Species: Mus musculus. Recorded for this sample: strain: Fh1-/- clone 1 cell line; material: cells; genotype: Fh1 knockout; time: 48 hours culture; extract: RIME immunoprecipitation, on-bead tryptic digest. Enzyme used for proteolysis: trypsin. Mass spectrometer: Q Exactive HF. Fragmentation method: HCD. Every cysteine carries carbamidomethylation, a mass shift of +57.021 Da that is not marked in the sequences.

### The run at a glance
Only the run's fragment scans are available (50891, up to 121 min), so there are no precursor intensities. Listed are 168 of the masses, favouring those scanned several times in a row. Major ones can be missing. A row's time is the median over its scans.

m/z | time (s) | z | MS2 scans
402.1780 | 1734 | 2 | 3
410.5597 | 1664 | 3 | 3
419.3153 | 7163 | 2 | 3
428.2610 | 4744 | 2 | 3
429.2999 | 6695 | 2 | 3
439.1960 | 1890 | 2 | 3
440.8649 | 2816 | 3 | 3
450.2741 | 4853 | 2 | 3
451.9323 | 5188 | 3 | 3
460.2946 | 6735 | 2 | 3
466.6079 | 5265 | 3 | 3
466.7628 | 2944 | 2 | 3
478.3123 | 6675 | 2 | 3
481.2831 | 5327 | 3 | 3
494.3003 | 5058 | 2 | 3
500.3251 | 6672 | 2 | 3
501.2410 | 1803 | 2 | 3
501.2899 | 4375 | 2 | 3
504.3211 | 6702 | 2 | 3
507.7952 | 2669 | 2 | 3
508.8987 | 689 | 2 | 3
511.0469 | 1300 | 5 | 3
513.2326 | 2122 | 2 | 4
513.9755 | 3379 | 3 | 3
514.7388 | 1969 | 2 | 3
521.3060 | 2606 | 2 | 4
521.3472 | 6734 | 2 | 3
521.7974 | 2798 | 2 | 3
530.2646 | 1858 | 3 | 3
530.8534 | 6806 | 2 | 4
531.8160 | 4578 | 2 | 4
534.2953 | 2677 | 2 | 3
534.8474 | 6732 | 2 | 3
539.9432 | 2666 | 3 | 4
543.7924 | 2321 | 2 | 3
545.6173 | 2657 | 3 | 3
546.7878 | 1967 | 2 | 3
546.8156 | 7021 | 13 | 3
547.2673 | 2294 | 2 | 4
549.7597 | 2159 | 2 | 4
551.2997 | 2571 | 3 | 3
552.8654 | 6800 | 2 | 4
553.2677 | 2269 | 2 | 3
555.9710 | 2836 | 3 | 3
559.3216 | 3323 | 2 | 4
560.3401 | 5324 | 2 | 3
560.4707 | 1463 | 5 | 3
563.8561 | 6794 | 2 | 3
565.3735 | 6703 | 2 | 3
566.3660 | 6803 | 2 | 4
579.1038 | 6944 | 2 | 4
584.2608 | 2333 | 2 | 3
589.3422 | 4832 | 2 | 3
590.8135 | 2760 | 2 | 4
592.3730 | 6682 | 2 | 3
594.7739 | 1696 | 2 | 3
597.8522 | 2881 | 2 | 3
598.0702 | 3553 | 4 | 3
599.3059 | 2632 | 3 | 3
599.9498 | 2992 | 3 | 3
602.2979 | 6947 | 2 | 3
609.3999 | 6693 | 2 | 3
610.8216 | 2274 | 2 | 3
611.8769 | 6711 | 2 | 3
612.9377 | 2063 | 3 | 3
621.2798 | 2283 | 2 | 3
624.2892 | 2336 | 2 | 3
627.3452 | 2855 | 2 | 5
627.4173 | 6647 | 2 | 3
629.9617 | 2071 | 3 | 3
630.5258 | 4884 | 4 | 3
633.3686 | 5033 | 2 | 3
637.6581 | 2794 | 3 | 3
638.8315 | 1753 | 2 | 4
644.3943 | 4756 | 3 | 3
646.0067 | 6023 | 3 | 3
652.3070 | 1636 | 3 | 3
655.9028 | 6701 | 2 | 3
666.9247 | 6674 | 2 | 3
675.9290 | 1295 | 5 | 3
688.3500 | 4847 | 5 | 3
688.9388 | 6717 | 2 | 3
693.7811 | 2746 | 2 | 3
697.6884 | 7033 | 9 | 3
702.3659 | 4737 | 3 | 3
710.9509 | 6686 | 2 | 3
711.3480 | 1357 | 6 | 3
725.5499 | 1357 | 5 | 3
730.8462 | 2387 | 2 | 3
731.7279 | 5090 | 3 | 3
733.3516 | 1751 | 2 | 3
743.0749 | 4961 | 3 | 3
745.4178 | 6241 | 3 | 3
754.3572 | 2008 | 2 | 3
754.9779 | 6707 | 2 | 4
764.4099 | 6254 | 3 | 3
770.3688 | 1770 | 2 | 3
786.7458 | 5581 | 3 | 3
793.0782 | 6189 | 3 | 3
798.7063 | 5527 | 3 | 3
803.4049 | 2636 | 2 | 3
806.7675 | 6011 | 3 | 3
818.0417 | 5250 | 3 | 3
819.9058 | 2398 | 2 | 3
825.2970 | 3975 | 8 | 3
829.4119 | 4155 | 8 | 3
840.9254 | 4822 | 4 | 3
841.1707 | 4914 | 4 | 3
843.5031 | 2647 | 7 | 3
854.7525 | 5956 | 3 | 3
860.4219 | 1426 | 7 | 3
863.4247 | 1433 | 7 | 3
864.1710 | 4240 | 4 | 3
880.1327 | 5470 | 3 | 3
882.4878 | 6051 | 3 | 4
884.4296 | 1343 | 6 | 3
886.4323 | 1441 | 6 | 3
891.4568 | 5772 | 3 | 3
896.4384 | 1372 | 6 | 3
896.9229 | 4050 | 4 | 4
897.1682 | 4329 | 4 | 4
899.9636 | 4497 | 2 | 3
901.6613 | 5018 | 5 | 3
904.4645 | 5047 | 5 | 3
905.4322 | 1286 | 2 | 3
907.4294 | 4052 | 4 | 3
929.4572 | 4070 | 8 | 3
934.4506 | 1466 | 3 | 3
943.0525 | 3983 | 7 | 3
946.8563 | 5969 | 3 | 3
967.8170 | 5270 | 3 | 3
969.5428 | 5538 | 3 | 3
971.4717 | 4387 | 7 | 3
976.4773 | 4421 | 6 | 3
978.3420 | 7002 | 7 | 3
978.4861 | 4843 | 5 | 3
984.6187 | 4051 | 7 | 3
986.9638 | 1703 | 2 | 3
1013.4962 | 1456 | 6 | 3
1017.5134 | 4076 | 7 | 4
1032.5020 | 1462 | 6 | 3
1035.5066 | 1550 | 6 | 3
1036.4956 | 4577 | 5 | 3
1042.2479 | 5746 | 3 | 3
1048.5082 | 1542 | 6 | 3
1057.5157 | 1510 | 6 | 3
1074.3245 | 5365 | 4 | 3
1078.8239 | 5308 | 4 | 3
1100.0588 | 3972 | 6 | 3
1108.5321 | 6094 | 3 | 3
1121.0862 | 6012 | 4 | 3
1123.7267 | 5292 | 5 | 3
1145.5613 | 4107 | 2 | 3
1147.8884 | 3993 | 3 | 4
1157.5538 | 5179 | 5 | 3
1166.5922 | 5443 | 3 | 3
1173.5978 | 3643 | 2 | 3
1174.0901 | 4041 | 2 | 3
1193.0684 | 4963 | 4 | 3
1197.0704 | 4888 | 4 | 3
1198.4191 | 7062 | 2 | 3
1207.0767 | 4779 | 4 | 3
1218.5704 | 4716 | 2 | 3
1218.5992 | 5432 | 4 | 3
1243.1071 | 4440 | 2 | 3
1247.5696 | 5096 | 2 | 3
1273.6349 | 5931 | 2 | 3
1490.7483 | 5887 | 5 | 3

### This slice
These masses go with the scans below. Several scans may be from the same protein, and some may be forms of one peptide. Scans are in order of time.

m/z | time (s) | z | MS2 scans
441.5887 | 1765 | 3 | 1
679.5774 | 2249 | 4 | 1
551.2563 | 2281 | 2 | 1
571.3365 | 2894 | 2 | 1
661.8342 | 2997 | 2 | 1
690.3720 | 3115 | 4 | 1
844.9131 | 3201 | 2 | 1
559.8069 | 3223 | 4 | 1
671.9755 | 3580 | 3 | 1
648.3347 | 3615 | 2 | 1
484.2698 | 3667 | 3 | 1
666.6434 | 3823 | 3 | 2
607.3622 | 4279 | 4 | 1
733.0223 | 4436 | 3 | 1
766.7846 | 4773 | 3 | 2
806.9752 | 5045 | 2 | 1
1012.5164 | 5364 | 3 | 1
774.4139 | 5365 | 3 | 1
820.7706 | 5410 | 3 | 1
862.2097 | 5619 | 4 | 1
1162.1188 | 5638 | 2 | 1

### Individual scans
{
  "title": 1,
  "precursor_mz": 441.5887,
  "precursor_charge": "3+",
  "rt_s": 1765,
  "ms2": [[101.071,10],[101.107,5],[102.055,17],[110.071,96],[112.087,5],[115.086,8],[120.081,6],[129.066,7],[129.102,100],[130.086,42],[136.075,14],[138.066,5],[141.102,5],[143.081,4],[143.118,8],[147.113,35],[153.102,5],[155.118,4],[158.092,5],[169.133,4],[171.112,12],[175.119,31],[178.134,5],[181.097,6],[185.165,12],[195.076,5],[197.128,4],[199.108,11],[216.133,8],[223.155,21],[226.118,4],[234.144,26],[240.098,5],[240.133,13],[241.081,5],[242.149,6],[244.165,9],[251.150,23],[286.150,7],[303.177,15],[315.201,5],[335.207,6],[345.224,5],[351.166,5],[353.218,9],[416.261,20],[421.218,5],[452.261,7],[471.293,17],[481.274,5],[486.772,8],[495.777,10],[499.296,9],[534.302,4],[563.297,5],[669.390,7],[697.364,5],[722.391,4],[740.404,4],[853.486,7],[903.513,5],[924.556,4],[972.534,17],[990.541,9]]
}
Peptide candidates: {"HLQRPSLASVSK": "strong, 90%"}
Fragment annotation:
129.102 y1-H2O
110.071 H immonium
130.086 y1-NH3
147.113 y1
234.144 y2
251.150 b2
223.155 a2
972.534 b9-H2O
495.777 b9++
101.071 Q immonium
990.541 b9
216.133 y2-H2O
486.772 b9-H2O++
452.261 b8++
101.107 K immonium
903.513 b8
315.201 y3-H2O
112.087 R-NH3 immonium

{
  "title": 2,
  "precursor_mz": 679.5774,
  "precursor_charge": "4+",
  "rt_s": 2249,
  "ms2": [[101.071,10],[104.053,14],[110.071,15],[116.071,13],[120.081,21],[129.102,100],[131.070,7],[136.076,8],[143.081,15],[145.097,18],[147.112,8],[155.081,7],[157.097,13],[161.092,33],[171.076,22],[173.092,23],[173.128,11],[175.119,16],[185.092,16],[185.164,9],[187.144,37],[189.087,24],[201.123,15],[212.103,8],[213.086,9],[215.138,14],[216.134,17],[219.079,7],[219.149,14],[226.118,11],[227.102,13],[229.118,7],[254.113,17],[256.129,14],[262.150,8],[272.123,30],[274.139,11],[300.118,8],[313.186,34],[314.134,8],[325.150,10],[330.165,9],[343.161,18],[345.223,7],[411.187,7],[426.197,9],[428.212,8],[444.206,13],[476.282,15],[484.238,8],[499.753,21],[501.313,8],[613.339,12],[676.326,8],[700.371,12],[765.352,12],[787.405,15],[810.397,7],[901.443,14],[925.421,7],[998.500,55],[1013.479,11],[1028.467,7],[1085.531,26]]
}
Peptide candidates: {"TSTATIDPSKPSPESMSPNSSHTLSR": "strong, 90%"}
Fragment annotation:
998.500 y9
313.186 internal PSK
161.092 a2
272.123 b3-H2O
1085.531 y10
189.087 b2
171.076 b2-H2O
499.753 y9++
343.161 b4-H2O
175.119 y1
787.405 y7
476.282 y4
110.071 H immonium
104.053 M immonium
256.129 internal TAT-H2O
901.443 y8
444.206 b5-H2O
613.339 y5
765.352 y14++
700.371 y6
1013.479 y19++
274.139 internal TAT
330.165 internal TID
262.150 y2
314.134 internal SPE
300.118 internal DPS
428.212 internal DPSK
411.187 internal PSPE

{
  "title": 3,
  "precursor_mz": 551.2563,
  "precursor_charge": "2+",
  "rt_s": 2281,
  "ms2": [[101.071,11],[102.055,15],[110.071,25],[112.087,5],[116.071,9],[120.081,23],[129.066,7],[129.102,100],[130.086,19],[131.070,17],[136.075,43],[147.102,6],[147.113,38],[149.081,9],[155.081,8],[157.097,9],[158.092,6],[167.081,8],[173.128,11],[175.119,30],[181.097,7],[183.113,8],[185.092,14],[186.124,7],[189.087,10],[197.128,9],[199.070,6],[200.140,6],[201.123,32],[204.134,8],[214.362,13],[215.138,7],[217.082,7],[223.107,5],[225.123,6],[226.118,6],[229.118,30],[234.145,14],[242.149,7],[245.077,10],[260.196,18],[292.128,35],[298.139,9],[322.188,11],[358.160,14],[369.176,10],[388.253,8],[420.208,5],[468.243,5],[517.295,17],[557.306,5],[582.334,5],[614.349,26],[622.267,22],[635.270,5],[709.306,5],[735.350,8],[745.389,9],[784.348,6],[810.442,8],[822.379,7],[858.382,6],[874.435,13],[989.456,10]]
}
Peptide candidates: {"[Gln->pyro-Glu]-QAPSISDSEGK": "strong, 90%"}
Fragment annotation:
129.102 y1-H2O
147.113 y1
622.267 y6
130.086 y1-NH3
102.055 E immonium
101.071 Q immonium
204.134 y2
155.081 a2
735.350 y7
822.379 y8
186.124 y2-H2O
420.208 y4

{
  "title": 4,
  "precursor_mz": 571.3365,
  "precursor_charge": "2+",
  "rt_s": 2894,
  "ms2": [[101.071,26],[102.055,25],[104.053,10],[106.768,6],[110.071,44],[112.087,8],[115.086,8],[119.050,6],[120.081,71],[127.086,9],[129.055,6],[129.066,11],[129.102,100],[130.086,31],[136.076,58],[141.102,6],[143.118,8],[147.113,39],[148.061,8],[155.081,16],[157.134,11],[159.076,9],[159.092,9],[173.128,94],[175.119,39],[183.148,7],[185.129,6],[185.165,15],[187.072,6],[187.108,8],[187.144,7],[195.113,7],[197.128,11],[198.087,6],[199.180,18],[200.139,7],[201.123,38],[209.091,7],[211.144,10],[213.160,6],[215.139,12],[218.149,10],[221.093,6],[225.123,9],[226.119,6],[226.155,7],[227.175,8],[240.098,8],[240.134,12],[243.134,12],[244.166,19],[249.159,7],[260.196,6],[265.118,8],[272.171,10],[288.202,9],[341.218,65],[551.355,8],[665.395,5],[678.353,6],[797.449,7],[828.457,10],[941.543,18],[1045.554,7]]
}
Peptide candidates: {"TVLYNPLPPK": "very strong, 99%"}
Fragment annotation:
129.102 y1-H2O
173.128 a2
341.218 y3
136.076 Y immonium
147.113 y1
201.123 b2
130.086 y1-NH3
244.166 y2
941.543 y8
828.457 y7
551.355 y5
226.155 y2-H2O
665.395 y6

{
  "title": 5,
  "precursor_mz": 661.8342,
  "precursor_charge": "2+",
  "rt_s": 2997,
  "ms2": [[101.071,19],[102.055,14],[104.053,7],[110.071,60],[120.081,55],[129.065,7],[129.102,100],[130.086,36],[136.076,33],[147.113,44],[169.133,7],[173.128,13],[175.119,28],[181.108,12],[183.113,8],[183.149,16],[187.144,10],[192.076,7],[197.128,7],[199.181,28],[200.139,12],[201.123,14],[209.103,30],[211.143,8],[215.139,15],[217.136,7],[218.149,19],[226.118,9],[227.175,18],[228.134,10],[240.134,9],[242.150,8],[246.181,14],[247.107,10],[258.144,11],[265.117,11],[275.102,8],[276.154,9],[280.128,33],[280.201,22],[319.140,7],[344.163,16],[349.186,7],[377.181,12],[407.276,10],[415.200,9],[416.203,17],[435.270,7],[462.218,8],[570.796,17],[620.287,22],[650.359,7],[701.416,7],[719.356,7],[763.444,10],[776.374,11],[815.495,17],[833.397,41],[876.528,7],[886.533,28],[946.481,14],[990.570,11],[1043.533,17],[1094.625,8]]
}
Peptide candidates: {"[Gln->pyro-Glu]-QAPPLGGVSAGEEK": "very strong, 99%"}
Fragment annotation:
129.102 y1-H2O
147.113 y1
833.397 y9
130.086 y1-NH3
280.128 b3
620.287 y6
101.071 Q immonium
1043.533 y11
570.796 y12++
102.055 E immonium
946.481 y10
377.181 b4
776.374 y8
258.144 y2-H2O
228.134 internal LGG
276.154 y2
462.218 y4
719.356 y7
349.186 a4
Apparently also in the isolation window: LIAHAGSLLNLAK [z=2] - y2 218.149, b2 227.175, b4 435.270, b7 650.359, b8 763.444, y8 815.495, b9 876.528, y9 886.533, b10 990.570, y11 1094.625

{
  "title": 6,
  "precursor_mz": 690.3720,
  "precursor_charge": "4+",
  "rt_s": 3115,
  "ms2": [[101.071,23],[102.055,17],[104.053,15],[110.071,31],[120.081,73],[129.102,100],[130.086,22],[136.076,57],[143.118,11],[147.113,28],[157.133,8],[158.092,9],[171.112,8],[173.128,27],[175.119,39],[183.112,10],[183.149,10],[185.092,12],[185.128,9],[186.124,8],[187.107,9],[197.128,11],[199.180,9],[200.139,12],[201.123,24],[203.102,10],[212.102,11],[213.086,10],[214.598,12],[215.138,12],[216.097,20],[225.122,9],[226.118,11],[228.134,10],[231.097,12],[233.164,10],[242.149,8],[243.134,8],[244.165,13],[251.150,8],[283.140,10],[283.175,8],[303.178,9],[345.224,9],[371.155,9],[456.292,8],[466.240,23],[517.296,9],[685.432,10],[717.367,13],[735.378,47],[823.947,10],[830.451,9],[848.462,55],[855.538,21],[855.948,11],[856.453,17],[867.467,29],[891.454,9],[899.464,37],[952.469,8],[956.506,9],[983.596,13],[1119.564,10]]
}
Peptide candidates: {"AVAHSPTALISGGTDTHLVIRPLM[Oxidation]ER": "strong, 90%"}
Fragment annotation:
848.462 b9
735.378 b8
175.119 y1
899.464 y16++
110.071 H immonium
867.467 y16-CH4SO++
466.240 b5
216.097 internal GGT
102.055 E immonium
856.453 y15++ 13C
104.053 M immonium
717.367 b8-H2O
855.948 y15++
143.118 a2
823.947 y15-CH4SO++
830.451 b9-H2O
158.092 y1-NH3
171.112 b2
242.149 b3

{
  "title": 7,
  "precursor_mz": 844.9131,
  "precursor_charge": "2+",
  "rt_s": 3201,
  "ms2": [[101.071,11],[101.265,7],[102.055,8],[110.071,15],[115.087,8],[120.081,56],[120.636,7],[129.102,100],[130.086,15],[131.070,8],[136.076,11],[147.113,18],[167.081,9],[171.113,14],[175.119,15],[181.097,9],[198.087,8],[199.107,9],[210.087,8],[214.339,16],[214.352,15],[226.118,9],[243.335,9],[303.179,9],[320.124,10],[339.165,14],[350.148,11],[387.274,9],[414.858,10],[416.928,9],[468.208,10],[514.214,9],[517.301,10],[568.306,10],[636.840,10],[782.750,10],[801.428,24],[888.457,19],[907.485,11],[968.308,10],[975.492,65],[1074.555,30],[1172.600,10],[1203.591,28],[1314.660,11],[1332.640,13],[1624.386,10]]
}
Peptide candidates: {"TGPTEEVSSGPMEVLR": "very strong, 99%"}
Fragment annotation:
975.492 y9
1074.555 y10
1203.591 y11
801.428 y7
888.457 y8
175.119 y1
339.165 b4-H2O
1332.640 y12
468.208 b5-H2O
387.274 y3
102.055 E immonium

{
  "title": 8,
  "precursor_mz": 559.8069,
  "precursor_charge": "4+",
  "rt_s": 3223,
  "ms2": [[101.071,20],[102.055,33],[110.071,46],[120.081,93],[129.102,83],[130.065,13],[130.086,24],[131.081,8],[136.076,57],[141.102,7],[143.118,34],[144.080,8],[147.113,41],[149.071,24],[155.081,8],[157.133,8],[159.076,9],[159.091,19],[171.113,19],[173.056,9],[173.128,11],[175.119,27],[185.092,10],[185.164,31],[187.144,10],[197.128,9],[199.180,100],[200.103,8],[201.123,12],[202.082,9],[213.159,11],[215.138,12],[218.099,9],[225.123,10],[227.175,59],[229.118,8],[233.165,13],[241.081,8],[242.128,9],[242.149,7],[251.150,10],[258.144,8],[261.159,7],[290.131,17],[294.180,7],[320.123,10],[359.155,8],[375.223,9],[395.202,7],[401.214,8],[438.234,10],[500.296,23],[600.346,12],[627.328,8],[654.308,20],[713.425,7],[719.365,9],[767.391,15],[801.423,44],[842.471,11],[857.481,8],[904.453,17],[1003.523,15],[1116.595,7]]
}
Peptide candidates: {"LLVASNQGSLHIVHLSEGSFK": "very strong, 99%"}
Fragment annotation:
199.180 a2
120.081 F immonium
129.102 y1-H2O
227.175 b2
110.071 H immonium
147.113 y1
102.055 E immonium
130.086 y1-NH3
101.071 Q immonium
654.308 y6
904.453 y8
1003.523 y9
767.391 y7
438.234 y4
258.144 internal VAS
627.328 y11++
395.202 internal GSLH
294.180 y2
1116.595 y10

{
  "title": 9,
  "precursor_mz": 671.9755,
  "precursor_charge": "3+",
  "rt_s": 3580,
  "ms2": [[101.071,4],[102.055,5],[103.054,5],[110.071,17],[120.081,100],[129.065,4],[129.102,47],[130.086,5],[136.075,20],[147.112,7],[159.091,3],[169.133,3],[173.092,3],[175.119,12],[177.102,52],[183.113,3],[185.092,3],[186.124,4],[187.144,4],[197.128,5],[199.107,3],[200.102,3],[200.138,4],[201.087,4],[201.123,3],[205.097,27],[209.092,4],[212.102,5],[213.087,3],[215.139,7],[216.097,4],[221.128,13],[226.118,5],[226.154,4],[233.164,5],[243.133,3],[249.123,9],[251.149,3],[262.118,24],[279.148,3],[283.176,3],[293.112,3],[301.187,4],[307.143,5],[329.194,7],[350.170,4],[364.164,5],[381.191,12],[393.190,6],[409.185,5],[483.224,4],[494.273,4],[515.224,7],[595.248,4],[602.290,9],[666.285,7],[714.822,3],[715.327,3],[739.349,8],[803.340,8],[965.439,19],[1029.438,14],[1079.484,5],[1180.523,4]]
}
Peptide candidates: {"GFGFITFTNPEHASDAM[Oxidation]R": "very strong, 99%"}
Fragment annotation:
120.081 F immonium
177.102 a2
205.097 b2
262.118 b3
965.439 y9-CH4SO
110.071 H immonium
1029.438 y9
221.128 internal TF-CO
381.191 a4
175.119 y1
249.123 internal TF
602.290 y6-CH4SO
739.349 y7-CH4SO
803.340 y7
666.285 y6
329.194 y3-CH4SO
515.224 y9++
215.139 internal IT
393.190 y3
102.055 E immonium
212.102 internal NP
197.128 internal IT-H2O
1079.484 y10-CH4SO
409.185 b4
216.097 internal TN
1180.523 y11-CH4SO
595.248 y5
350.170 internal TFT
483.224 y9-CH4SO++
187.144 internal IT-CO

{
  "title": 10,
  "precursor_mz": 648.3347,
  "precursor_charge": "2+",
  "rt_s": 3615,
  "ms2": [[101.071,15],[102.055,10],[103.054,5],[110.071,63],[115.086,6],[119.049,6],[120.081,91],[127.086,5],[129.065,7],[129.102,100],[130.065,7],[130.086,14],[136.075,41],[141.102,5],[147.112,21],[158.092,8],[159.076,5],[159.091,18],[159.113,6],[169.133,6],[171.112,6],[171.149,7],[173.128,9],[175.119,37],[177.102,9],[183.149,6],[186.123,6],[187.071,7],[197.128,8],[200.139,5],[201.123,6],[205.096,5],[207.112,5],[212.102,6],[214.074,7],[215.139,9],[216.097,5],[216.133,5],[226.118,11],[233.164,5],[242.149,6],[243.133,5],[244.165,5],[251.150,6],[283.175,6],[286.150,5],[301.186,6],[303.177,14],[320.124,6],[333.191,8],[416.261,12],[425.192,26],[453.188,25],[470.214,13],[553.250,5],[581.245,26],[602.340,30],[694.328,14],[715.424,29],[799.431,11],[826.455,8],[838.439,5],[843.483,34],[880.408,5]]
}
Peptide candidates: {"[Gln->pyro-Glu]-QGFHQLWLQR": "very strong, 99%"}
Fragment annotation:
120.081 F immonium
110.071 H immonium
175.119 y1
843.483 y6
602.340 y4
715.424 y5
425.192 a4
581.245 b5
453.188 b4
159.091 W immonium
101.071 Q immonium
303.177 y2
694.328 b6
470.214 internal GFHQ
416.261 y3
177.102 internal GF-CO
826.455 y6-NH3
158.092 y1-NH3
242.149 internal QL
205.096 internal GF
553.250 a5
286.150 y2-NH3
880.408 b7

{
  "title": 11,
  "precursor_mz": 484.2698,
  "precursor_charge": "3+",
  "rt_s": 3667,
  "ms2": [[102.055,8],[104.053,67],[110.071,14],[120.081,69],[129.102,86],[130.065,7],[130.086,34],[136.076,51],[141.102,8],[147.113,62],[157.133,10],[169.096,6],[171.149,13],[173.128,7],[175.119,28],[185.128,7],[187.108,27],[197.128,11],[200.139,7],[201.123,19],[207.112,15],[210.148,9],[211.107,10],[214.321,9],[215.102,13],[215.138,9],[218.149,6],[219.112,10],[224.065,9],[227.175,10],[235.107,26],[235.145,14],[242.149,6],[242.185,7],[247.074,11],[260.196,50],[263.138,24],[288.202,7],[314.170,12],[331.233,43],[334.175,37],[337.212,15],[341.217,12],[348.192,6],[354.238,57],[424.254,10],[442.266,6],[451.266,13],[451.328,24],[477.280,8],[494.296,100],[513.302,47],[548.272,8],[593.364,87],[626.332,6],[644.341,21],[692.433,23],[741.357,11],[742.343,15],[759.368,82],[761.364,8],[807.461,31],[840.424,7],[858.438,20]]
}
Peptide candidates: {"AGIVQEDVQPPGLK": "strong, 90%"}
Fragment annotation:
494.296 y5-NH3
129.102 y1-H2O
147.113 y1
260.196 y2
130.086 y1-NH3
451.266 b5-H2O
341.217 b4
102.055 E immonium
242.185 y2-H2O
242.149 b3

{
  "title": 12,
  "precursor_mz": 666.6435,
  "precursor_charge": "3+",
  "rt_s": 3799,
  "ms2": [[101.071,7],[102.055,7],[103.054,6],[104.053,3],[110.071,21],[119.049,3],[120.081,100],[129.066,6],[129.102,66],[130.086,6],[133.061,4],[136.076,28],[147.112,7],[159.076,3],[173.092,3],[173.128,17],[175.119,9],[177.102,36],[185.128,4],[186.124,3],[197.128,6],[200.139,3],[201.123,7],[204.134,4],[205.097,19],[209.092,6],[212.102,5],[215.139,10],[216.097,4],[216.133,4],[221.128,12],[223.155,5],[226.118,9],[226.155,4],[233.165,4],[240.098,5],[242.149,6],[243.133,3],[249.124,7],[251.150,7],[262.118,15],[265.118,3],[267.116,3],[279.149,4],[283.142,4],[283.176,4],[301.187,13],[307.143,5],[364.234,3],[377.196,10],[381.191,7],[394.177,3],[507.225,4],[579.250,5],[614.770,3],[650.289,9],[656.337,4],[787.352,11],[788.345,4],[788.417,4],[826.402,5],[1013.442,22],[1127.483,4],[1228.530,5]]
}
Against scan 9, this peptide measures about 16.00 Da lighter. Shared peaks include that scan's b2, b3 and y1. Shifted by that mass: scan 9's y3 to 377.196, y5 to 579.250, y6 to 650.289, y7 to 787.352, y9 to 1013.442.
Peptide candidates: {"GFGFITFTNPEHASDAMR": "very strong, 99%"}
Fragment annotation:
120.081 F immonium
177.102 a2
1013.442 y9
110.071 H immonium
205.097 b2
262.118 b3
221.128 internal TF-CO
787.352 y7
377.196 y3
215.139 internal IT
175.119 y1
650.289 y6
249.124 internal TF
102.055 E immonium
197.128 internal IT-H2O
579.250 y5
212.102 internal NP
1228.530 y11
1127.483 y10
216.097 internal TN
507.225 y9++
614.770 y11++
104.053 M immonium
394.177 y7++
159.076 internal AS

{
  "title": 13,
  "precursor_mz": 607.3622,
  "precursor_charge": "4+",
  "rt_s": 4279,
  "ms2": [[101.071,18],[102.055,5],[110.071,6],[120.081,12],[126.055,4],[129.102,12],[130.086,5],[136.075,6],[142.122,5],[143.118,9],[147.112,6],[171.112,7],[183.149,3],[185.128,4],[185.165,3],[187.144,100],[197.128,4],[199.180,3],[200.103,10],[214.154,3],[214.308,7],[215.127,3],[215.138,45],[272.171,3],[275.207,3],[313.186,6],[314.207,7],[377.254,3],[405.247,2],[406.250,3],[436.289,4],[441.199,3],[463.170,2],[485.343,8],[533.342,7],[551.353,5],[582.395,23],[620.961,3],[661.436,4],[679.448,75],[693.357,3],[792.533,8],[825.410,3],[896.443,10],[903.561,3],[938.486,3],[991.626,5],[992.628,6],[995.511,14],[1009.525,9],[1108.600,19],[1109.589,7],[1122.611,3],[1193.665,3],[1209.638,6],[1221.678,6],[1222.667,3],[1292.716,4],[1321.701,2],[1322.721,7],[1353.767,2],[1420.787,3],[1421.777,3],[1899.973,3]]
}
Peptide candidates: {"TLVAVERPLDDIIAQLPPPIKK": "very strong, 99%"}
Fragment annotation:
187.144 a2
679.448 y6
215.138 b2
582.395 y5
101.071 Q immonium
129.102 y1-H2O
200.103 internal AQ
143.118 internal VA-CO
792.533 y7
485.343 y4
171.112 internal VA
1322.721 b12
314.207 b3
533.342 internal PPPIK
1209.638 b11
992.628 y9 13C
147.112 y1
313.186 internal IAQ
102.055 E immonium
991.626 y9
130.086 y1-NH3
436.289 internal PPIK
197.128 b2-H2O
185.128 internal IA
903.561 y8-NH3
441.199 internal PLDD
275.207 y2
405.247 internal LPPP

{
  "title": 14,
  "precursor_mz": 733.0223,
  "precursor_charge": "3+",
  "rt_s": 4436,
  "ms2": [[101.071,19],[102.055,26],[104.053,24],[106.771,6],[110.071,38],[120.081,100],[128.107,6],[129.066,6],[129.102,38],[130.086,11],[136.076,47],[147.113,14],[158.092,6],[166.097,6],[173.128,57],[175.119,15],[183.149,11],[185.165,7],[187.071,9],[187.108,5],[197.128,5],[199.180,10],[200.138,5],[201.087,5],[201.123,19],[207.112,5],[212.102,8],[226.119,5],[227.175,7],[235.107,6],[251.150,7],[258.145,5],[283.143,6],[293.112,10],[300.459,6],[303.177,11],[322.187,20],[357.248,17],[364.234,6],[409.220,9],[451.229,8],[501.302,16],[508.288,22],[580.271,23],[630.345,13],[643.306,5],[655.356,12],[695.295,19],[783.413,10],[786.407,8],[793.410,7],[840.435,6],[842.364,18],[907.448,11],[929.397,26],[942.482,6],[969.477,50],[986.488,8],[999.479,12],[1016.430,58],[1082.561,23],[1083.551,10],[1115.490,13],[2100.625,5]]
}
Peptide candidates: {"SLAHVFQGELVSSFDEEFR": "very strong, 99%"}
Fragment annotation:
120.081 F immonium
1016.430 y8
173.128 a2
969.477 b9
110.071 H immonium
929.397 y7
102.055 E immonium
580.271 y4
1082.561 b10
508.288 b5
322.187 y2
101.071 Q immonium
201.123 b2
695.295 y5
842.364 y6
175.119 y1
1115.490 y9
655.356 b6
783.413 b7
409.220 b4
187.071 internal GE
451.229 y3
235.107 internal SF
840.435 b8
158.092 y1-NH3
207.112 internal SF-CO
226.119 y3++
187.108 internal VS

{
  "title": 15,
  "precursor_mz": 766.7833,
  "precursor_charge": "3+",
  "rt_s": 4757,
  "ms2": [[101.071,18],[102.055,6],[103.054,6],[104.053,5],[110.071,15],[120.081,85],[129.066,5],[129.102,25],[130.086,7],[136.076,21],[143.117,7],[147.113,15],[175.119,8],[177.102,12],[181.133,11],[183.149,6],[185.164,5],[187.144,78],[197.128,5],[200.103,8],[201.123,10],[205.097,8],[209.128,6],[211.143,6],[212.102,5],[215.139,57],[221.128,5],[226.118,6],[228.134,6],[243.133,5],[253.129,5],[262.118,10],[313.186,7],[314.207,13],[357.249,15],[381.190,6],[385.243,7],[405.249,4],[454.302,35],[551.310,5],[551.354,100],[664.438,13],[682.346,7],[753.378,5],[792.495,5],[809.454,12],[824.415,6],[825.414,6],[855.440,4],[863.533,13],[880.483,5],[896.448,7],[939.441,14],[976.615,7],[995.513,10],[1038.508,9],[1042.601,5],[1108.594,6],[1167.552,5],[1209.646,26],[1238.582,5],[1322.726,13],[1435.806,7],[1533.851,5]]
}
Against scan 13, the neutral mass is about 128.09 Da lighter. Recurring here: that scan's b2, b3, b11, b12 and y1. Moved by the same mass: that scan's y4 to 357.249 (y3 here), y5 to 454.302 (y4 here), y6 to 551.354 (y5 here), y7 to 664.438 (y6 here), y9 to 863.533 (y8 here).
Peptide candidates: {"TLVAVERPLDDIIAQLPPPIK": "very strong, 99%"}
Fragment annotation:
551.354 y5
187.144 a2
215.139 b2
454.302 y4
1209.646 b11
129.102 y1-H2O
101.071 Q immonium
357.249 y3
147.113 y1
863.533 y8
1322.726 b12
664.438 y6
314.207 b3
200.103 internal AQ
976.615 y9
385.243 b4
130.086 y1-NH3
313.186 internal IAQ
1435.806 b13
102.055 E immonium
211.143 internal PL
183.149 internal PL-CO
792.495 y7
1042.601 y19++
197.128 b2-H2O
405.249 internal LPPP

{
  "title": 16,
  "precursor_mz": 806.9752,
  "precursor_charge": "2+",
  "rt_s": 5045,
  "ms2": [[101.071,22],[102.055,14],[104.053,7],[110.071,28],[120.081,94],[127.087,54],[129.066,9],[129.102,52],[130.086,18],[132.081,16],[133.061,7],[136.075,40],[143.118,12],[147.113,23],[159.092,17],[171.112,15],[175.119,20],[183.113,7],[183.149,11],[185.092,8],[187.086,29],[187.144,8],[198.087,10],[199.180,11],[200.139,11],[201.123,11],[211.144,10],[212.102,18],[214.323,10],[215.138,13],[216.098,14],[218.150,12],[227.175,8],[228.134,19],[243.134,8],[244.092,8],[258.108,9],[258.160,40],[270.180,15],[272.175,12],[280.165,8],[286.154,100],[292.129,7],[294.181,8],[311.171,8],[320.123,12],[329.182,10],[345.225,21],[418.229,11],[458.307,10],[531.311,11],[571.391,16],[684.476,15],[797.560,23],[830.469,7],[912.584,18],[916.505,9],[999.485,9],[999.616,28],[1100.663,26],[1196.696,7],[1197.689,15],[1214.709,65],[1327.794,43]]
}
Peptide candidates: {"VWINTSDIILIGLR": "very strong, 99%"}
Fragment annotation:
286.154 b2
1214.709 y11
1327.794 y12
258.160 a2
999.616 y9
1100.663 y10
797.560 y7
345.225 y3
175.119 y1
912.584 y8
159.092 W immonium
571.391 y5
1197.689 y11-NH3
684.476 y6
329.182 internal INT
458.307 y4
311.171 internal INT-H2O
1196.696 y11-H2O

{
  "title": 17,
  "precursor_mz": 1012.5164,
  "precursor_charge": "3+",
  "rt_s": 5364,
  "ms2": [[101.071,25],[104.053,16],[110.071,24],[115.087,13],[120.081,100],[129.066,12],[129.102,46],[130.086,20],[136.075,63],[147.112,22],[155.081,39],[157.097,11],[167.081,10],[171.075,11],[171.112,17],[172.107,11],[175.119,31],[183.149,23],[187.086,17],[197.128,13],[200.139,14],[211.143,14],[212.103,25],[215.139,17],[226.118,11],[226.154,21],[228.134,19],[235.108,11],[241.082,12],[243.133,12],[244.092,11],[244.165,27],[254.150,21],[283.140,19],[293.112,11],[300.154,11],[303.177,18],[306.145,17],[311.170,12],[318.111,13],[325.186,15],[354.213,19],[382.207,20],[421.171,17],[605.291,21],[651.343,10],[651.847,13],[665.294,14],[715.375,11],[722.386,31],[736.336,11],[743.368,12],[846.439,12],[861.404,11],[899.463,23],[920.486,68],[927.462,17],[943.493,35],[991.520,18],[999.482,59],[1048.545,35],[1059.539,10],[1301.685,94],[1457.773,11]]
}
Peptide candidates: {"MDAYALAPYSGAGPLVGVPGVGAPTPFSFPK at M+1": "strong, 90%"}
Fragment annotation:
120.081 F immonium
1301.685 y13
920.486 y8
136.075 Y immonium
129.102 y1-H2O
1048.545 y10
722.386 y6
244.165 y2
147.112 y1
226.154 y2-H2O
254.150 internal GVP
382.207 internal PGVGA
130.086 y1-NH3
228.134 internal VGA
283.140 internal GAGP
991.520 y9
306.145 internal AYA
421.171 internal DAYA
104.053 M immonium
325.186 internal VGAP
665.294 b6
651.847 y13++ 13C
318.111 b3
311.170 internal GVPG
226.118 internal AGP
736.336 b7
1457.773 y15
651.343 y13++

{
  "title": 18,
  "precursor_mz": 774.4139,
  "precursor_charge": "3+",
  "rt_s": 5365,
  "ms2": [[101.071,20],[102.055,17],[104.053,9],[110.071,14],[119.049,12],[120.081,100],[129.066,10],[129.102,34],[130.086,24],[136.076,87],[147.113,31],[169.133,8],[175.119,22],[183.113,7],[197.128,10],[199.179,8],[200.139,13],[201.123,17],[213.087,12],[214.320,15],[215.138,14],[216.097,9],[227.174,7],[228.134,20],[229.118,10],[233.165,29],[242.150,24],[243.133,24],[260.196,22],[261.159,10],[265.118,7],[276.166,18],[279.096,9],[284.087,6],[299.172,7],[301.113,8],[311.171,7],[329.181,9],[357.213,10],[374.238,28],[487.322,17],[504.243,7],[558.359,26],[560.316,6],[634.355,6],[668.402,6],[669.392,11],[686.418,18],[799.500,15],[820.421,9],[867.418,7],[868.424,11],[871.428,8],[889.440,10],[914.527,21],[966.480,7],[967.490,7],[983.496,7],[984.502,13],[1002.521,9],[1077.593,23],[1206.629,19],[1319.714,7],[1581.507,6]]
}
Peptide candidates: {"LFSAGLNGEILEYDLQALNIK": "very strong, 99%"}
Fragment annotation:
120.081 F immonium
136.076 Y immonium
129.102 y1-H2O
147.113 y1
233.165 a2
374.238 y3
558.359 y5
130.086 y1-NH3
243.133 internal EI
242.150 internal LQ
1077.593 y9
260.196 y2
914.527 y8
228.134 internal LN
101.071 Q immonium
1206.629 y10
686.418 y6
487.322 y4
102.055 E immonium
201.123 internal DL-CO
799.500 y7
215.138 internal EI-CO
200.139 internal LN-CO
669.392 y6-NH3
261.159 b2
357.213 y3-NH3
229.118 internal DL
129.066 internal AG
889.440 b9
279.096 internal YD
1002.521 b10
216.097 internal SAG
329.181 internal SAGL
301.113 internal NGE
871.428 b9-H2O
199.179 internal IL-CO
1319.714 y11
299.172 internal ALN
227.174 internal IL

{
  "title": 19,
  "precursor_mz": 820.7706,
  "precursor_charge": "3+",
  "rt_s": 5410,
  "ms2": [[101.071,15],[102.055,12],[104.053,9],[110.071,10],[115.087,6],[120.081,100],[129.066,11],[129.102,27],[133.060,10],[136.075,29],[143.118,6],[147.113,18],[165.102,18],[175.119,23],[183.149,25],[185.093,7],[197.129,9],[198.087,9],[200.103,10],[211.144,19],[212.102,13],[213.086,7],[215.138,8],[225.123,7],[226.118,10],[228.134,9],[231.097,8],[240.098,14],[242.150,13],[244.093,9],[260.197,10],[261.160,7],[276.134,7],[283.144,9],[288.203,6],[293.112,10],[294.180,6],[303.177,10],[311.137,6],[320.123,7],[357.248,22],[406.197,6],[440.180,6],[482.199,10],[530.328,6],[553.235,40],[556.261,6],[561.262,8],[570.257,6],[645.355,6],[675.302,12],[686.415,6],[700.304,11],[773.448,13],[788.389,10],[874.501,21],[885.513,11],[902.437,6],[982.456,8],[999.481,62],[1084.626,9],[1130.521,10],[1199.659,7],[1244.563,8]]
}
Peptide candidates: {"TEETLFEIQGIDPITSAIQNLK": "strong, 90%"}
Fragment annotation:
120.081 F immonium
129.102 y1-H2O
874.501 y8
147.113 y1
101.071 Q immonium
773.448 y7
102.055 E immonium
1130.521 b10-H2O
260.197 y2
1084.626 y10
231.097 b2
213.086 b2-H2O
1199.659 y11
556.261 b5-H2O
686.415 y6

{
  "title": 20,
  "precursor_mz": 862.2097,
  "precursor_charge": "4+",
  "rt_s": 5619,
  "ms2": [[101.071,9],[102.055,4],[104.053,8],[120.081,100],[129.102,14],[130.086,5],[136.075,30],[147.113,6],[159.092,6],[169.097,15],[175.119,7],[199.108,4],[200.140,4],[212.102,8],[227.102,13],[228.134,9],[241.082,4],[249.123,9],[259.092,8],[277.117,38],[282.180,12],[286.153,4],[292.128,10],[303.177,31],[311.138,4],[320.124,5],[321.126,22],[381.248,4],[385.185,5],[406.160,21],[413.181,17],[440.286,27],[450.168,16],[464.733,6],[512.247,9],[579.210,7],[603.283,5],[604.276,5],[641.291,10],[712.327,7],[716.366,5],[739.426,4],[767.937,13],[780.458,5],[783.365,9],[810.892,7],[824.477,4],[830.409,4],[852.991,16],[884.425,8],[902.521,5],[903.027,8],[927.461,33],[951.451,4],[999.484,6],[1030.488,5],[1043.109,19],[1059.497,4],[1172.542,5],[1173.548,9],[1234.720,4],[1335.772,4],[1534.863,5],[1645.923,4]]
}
Peptide candidates: {"[Acetyl]-MFEEPEWVEAAPAIVGLGAATAQVRPATAPPVK": "strong, 90%"}
Fragment annotation:
120.081 F immonium
440.286 y4
321.126 b2
406.160 internal FEE
1043.109 y22++
413.181 internal PEW
450.168 b3
852.991 y18++
129.102 y1-H2O
767.937 y16++
282.180 internal PAI
641.291 internal PEWVE
228.134 internal GLG
512.247 internal PEWV
101.071 Q immonium
104.053 M immonium
903.027 y19++ 13C
712.327 internal PEWVEA
579.210 b4
147.113 y1
159.092 W immonium
1534.863 y16
902.521 y19++
780.458 y8
130.086 y1-NH3
1335.772 y13
824.477 y17++
1234.720 y12
739.426 y15++
102.055 E immonium
381.248 internal PAIV

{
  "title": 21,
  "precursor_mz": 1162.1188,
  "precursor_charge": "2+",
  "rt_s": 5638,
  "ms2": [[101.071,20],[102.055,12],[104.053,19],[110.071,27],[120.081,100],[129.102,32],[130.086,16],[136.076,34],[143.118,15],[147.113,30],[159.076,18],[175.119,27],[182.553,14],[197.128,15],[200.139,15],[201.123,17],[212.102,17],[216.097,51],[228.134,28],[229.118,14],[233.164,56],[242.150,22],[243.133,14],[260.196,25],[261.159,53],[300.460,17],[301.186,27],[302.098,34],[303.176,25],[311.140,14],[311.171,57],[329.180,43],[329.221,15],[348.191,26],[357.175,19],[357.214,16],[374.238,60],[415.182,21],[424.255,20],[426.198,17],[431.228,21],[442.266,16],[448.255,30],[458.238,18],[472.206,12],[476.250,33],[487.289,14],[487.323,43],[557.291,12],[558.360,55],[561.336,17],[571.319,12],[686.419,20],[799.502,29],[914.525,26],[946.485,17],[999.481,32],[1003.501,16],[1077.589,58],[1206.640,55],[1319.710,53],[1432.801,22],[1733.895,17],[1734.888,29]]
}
Peptide candidates: {"LFSAGLN[Deamidated]GEILEYDLQALNIK at M+1": "strong, 90%"}
Fragment annotation:
120.081 F immonium
374.238 y3
1077.589 y9
233.164 a2
558.360 y5
1206.640 y10
261.159 b2
1319.710 y11
216.097 internal SAG
329.180 internal SAGL
487.323 y4
302.098 internal N[Deamidated]GE
136.076 Y immonium
476.250 b5
129.102 y1-H2O
448.255 a5
147.113 y1
1734.888 y15 13C
799.502 y7
228.134 internal LN
914.525 y8
348.191 b3
260.196 y2
242.150 internal LQ
1432.801 y12
415.182 internal LN[Deamidated]GE
101.071 Q immonium
686.419 y6
357.175 internal DLQ
159.076 internal SA
458.238 b5-H2O
1733.895 y15
201.123 internal LN[Deamidated]-CO
130.086 y1-NH3
357.214 y3-NH3
1003.501 b10
200.139 internal LN-CO
243.133 internal EI
229.118 internal LN[Deamidated]
571.319 b6-H2O
102.055 E immonium

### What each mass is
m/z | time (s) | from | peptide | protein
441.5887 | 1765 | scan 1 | HLQRPSLASVSK | Rrp8
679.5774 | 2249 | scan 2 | TSTATIDPSKPSPESMSPNSSHTLSR | Rrp8
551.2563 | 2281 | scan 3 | [Gln->pyro-Glu]-QAPSISDSEGK | Rrp8
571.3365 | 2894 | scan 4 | TVLYNPLPPK | Utp4
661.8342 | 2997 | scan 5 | [Gln->pyro-Glu]-QAPPLGGVSAGEEK | Rrp8
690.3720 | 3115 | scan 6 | AVAHSPTALISGGTDTHLVIRPLM[Oxidation]ER | Utp4
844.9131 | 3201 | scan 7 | TGPTEEVSSGPMEVLR | Fam83h
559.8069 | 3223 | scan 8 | LLVASNQGSLHIVHLSEGSFK | Utp4
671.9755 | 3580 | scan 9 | GFGFITFTNPEHASDAM[Oxidation]R | Rbm3
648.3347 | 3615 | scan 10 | [Gln->pyro-Glu]-QGFHQLWLQR | Utp4
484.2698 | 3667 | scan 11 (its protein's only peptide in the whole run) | AGIVQEDVQPPGLK | Smim20 (rests on one peptide)
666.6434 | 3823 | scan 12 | GFGFITFTNPEHASDAMR | Rbm3
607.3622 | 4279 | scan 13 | TLVAVERPLDDIIAQLPPPIKK | Utp4
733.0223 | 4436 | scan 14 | SLAHVFQGELVSSFDEEFR | Fam83h
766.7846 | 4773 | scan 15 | TLVAVERPLDDIIAQLPPPIK | Utp4
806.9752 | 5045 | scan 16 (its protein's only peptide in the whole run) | VWINTSDIILIGLR | Eif1a (rests on one peptide)
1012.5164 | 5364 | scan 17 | MDAYALAPYSGAGPLVGVPGVGAPTPFSFPK at M+1 | Fam83h
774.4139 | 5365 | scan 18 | LFSAGLNGEILEYDLQALNIK | Utp4
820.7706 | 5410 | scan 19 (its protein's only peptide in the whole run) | TEETLFEIQGIDPITSAIQNLK | Tank (rests on one peptide)
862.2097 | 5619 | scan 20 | [Acetyl]-MFEEPEWVEAAPAIVGLGAATAQVRPATAPPVK | Rrp8
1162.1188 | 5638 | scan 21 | LFSAGLN[Deamidated]GEILEYDLQALNIK at M+1 | Utp4

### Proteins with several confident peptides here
- Scans 1, 2, 3, 5 and 20: 5 peptides of Ribosomal RNA-processing protein 8 (Rrp8, Q9DB85). These scans cover residues 1-33, 76-87, 100-110, 119-132 and 161-186 of its 457 residues.
- Scans 4, 6, 8, 10, 13, 15, 18 and 21: 7 peptides of U3 small nucleolar RNA-associated protein 4 homolog (Utp4, Q8R2N2). These scans cover residues 74-94, 292-317, 452-472, 570-579, 618-627 and 660-681 of its 686 residues.
- Scans 7, 14 and 17: 3 peptides of Protein FAM83H (Fam83h, Q148V8). These scans cover residues 257-275, 294-324 and 980-995 of its 1209 residues.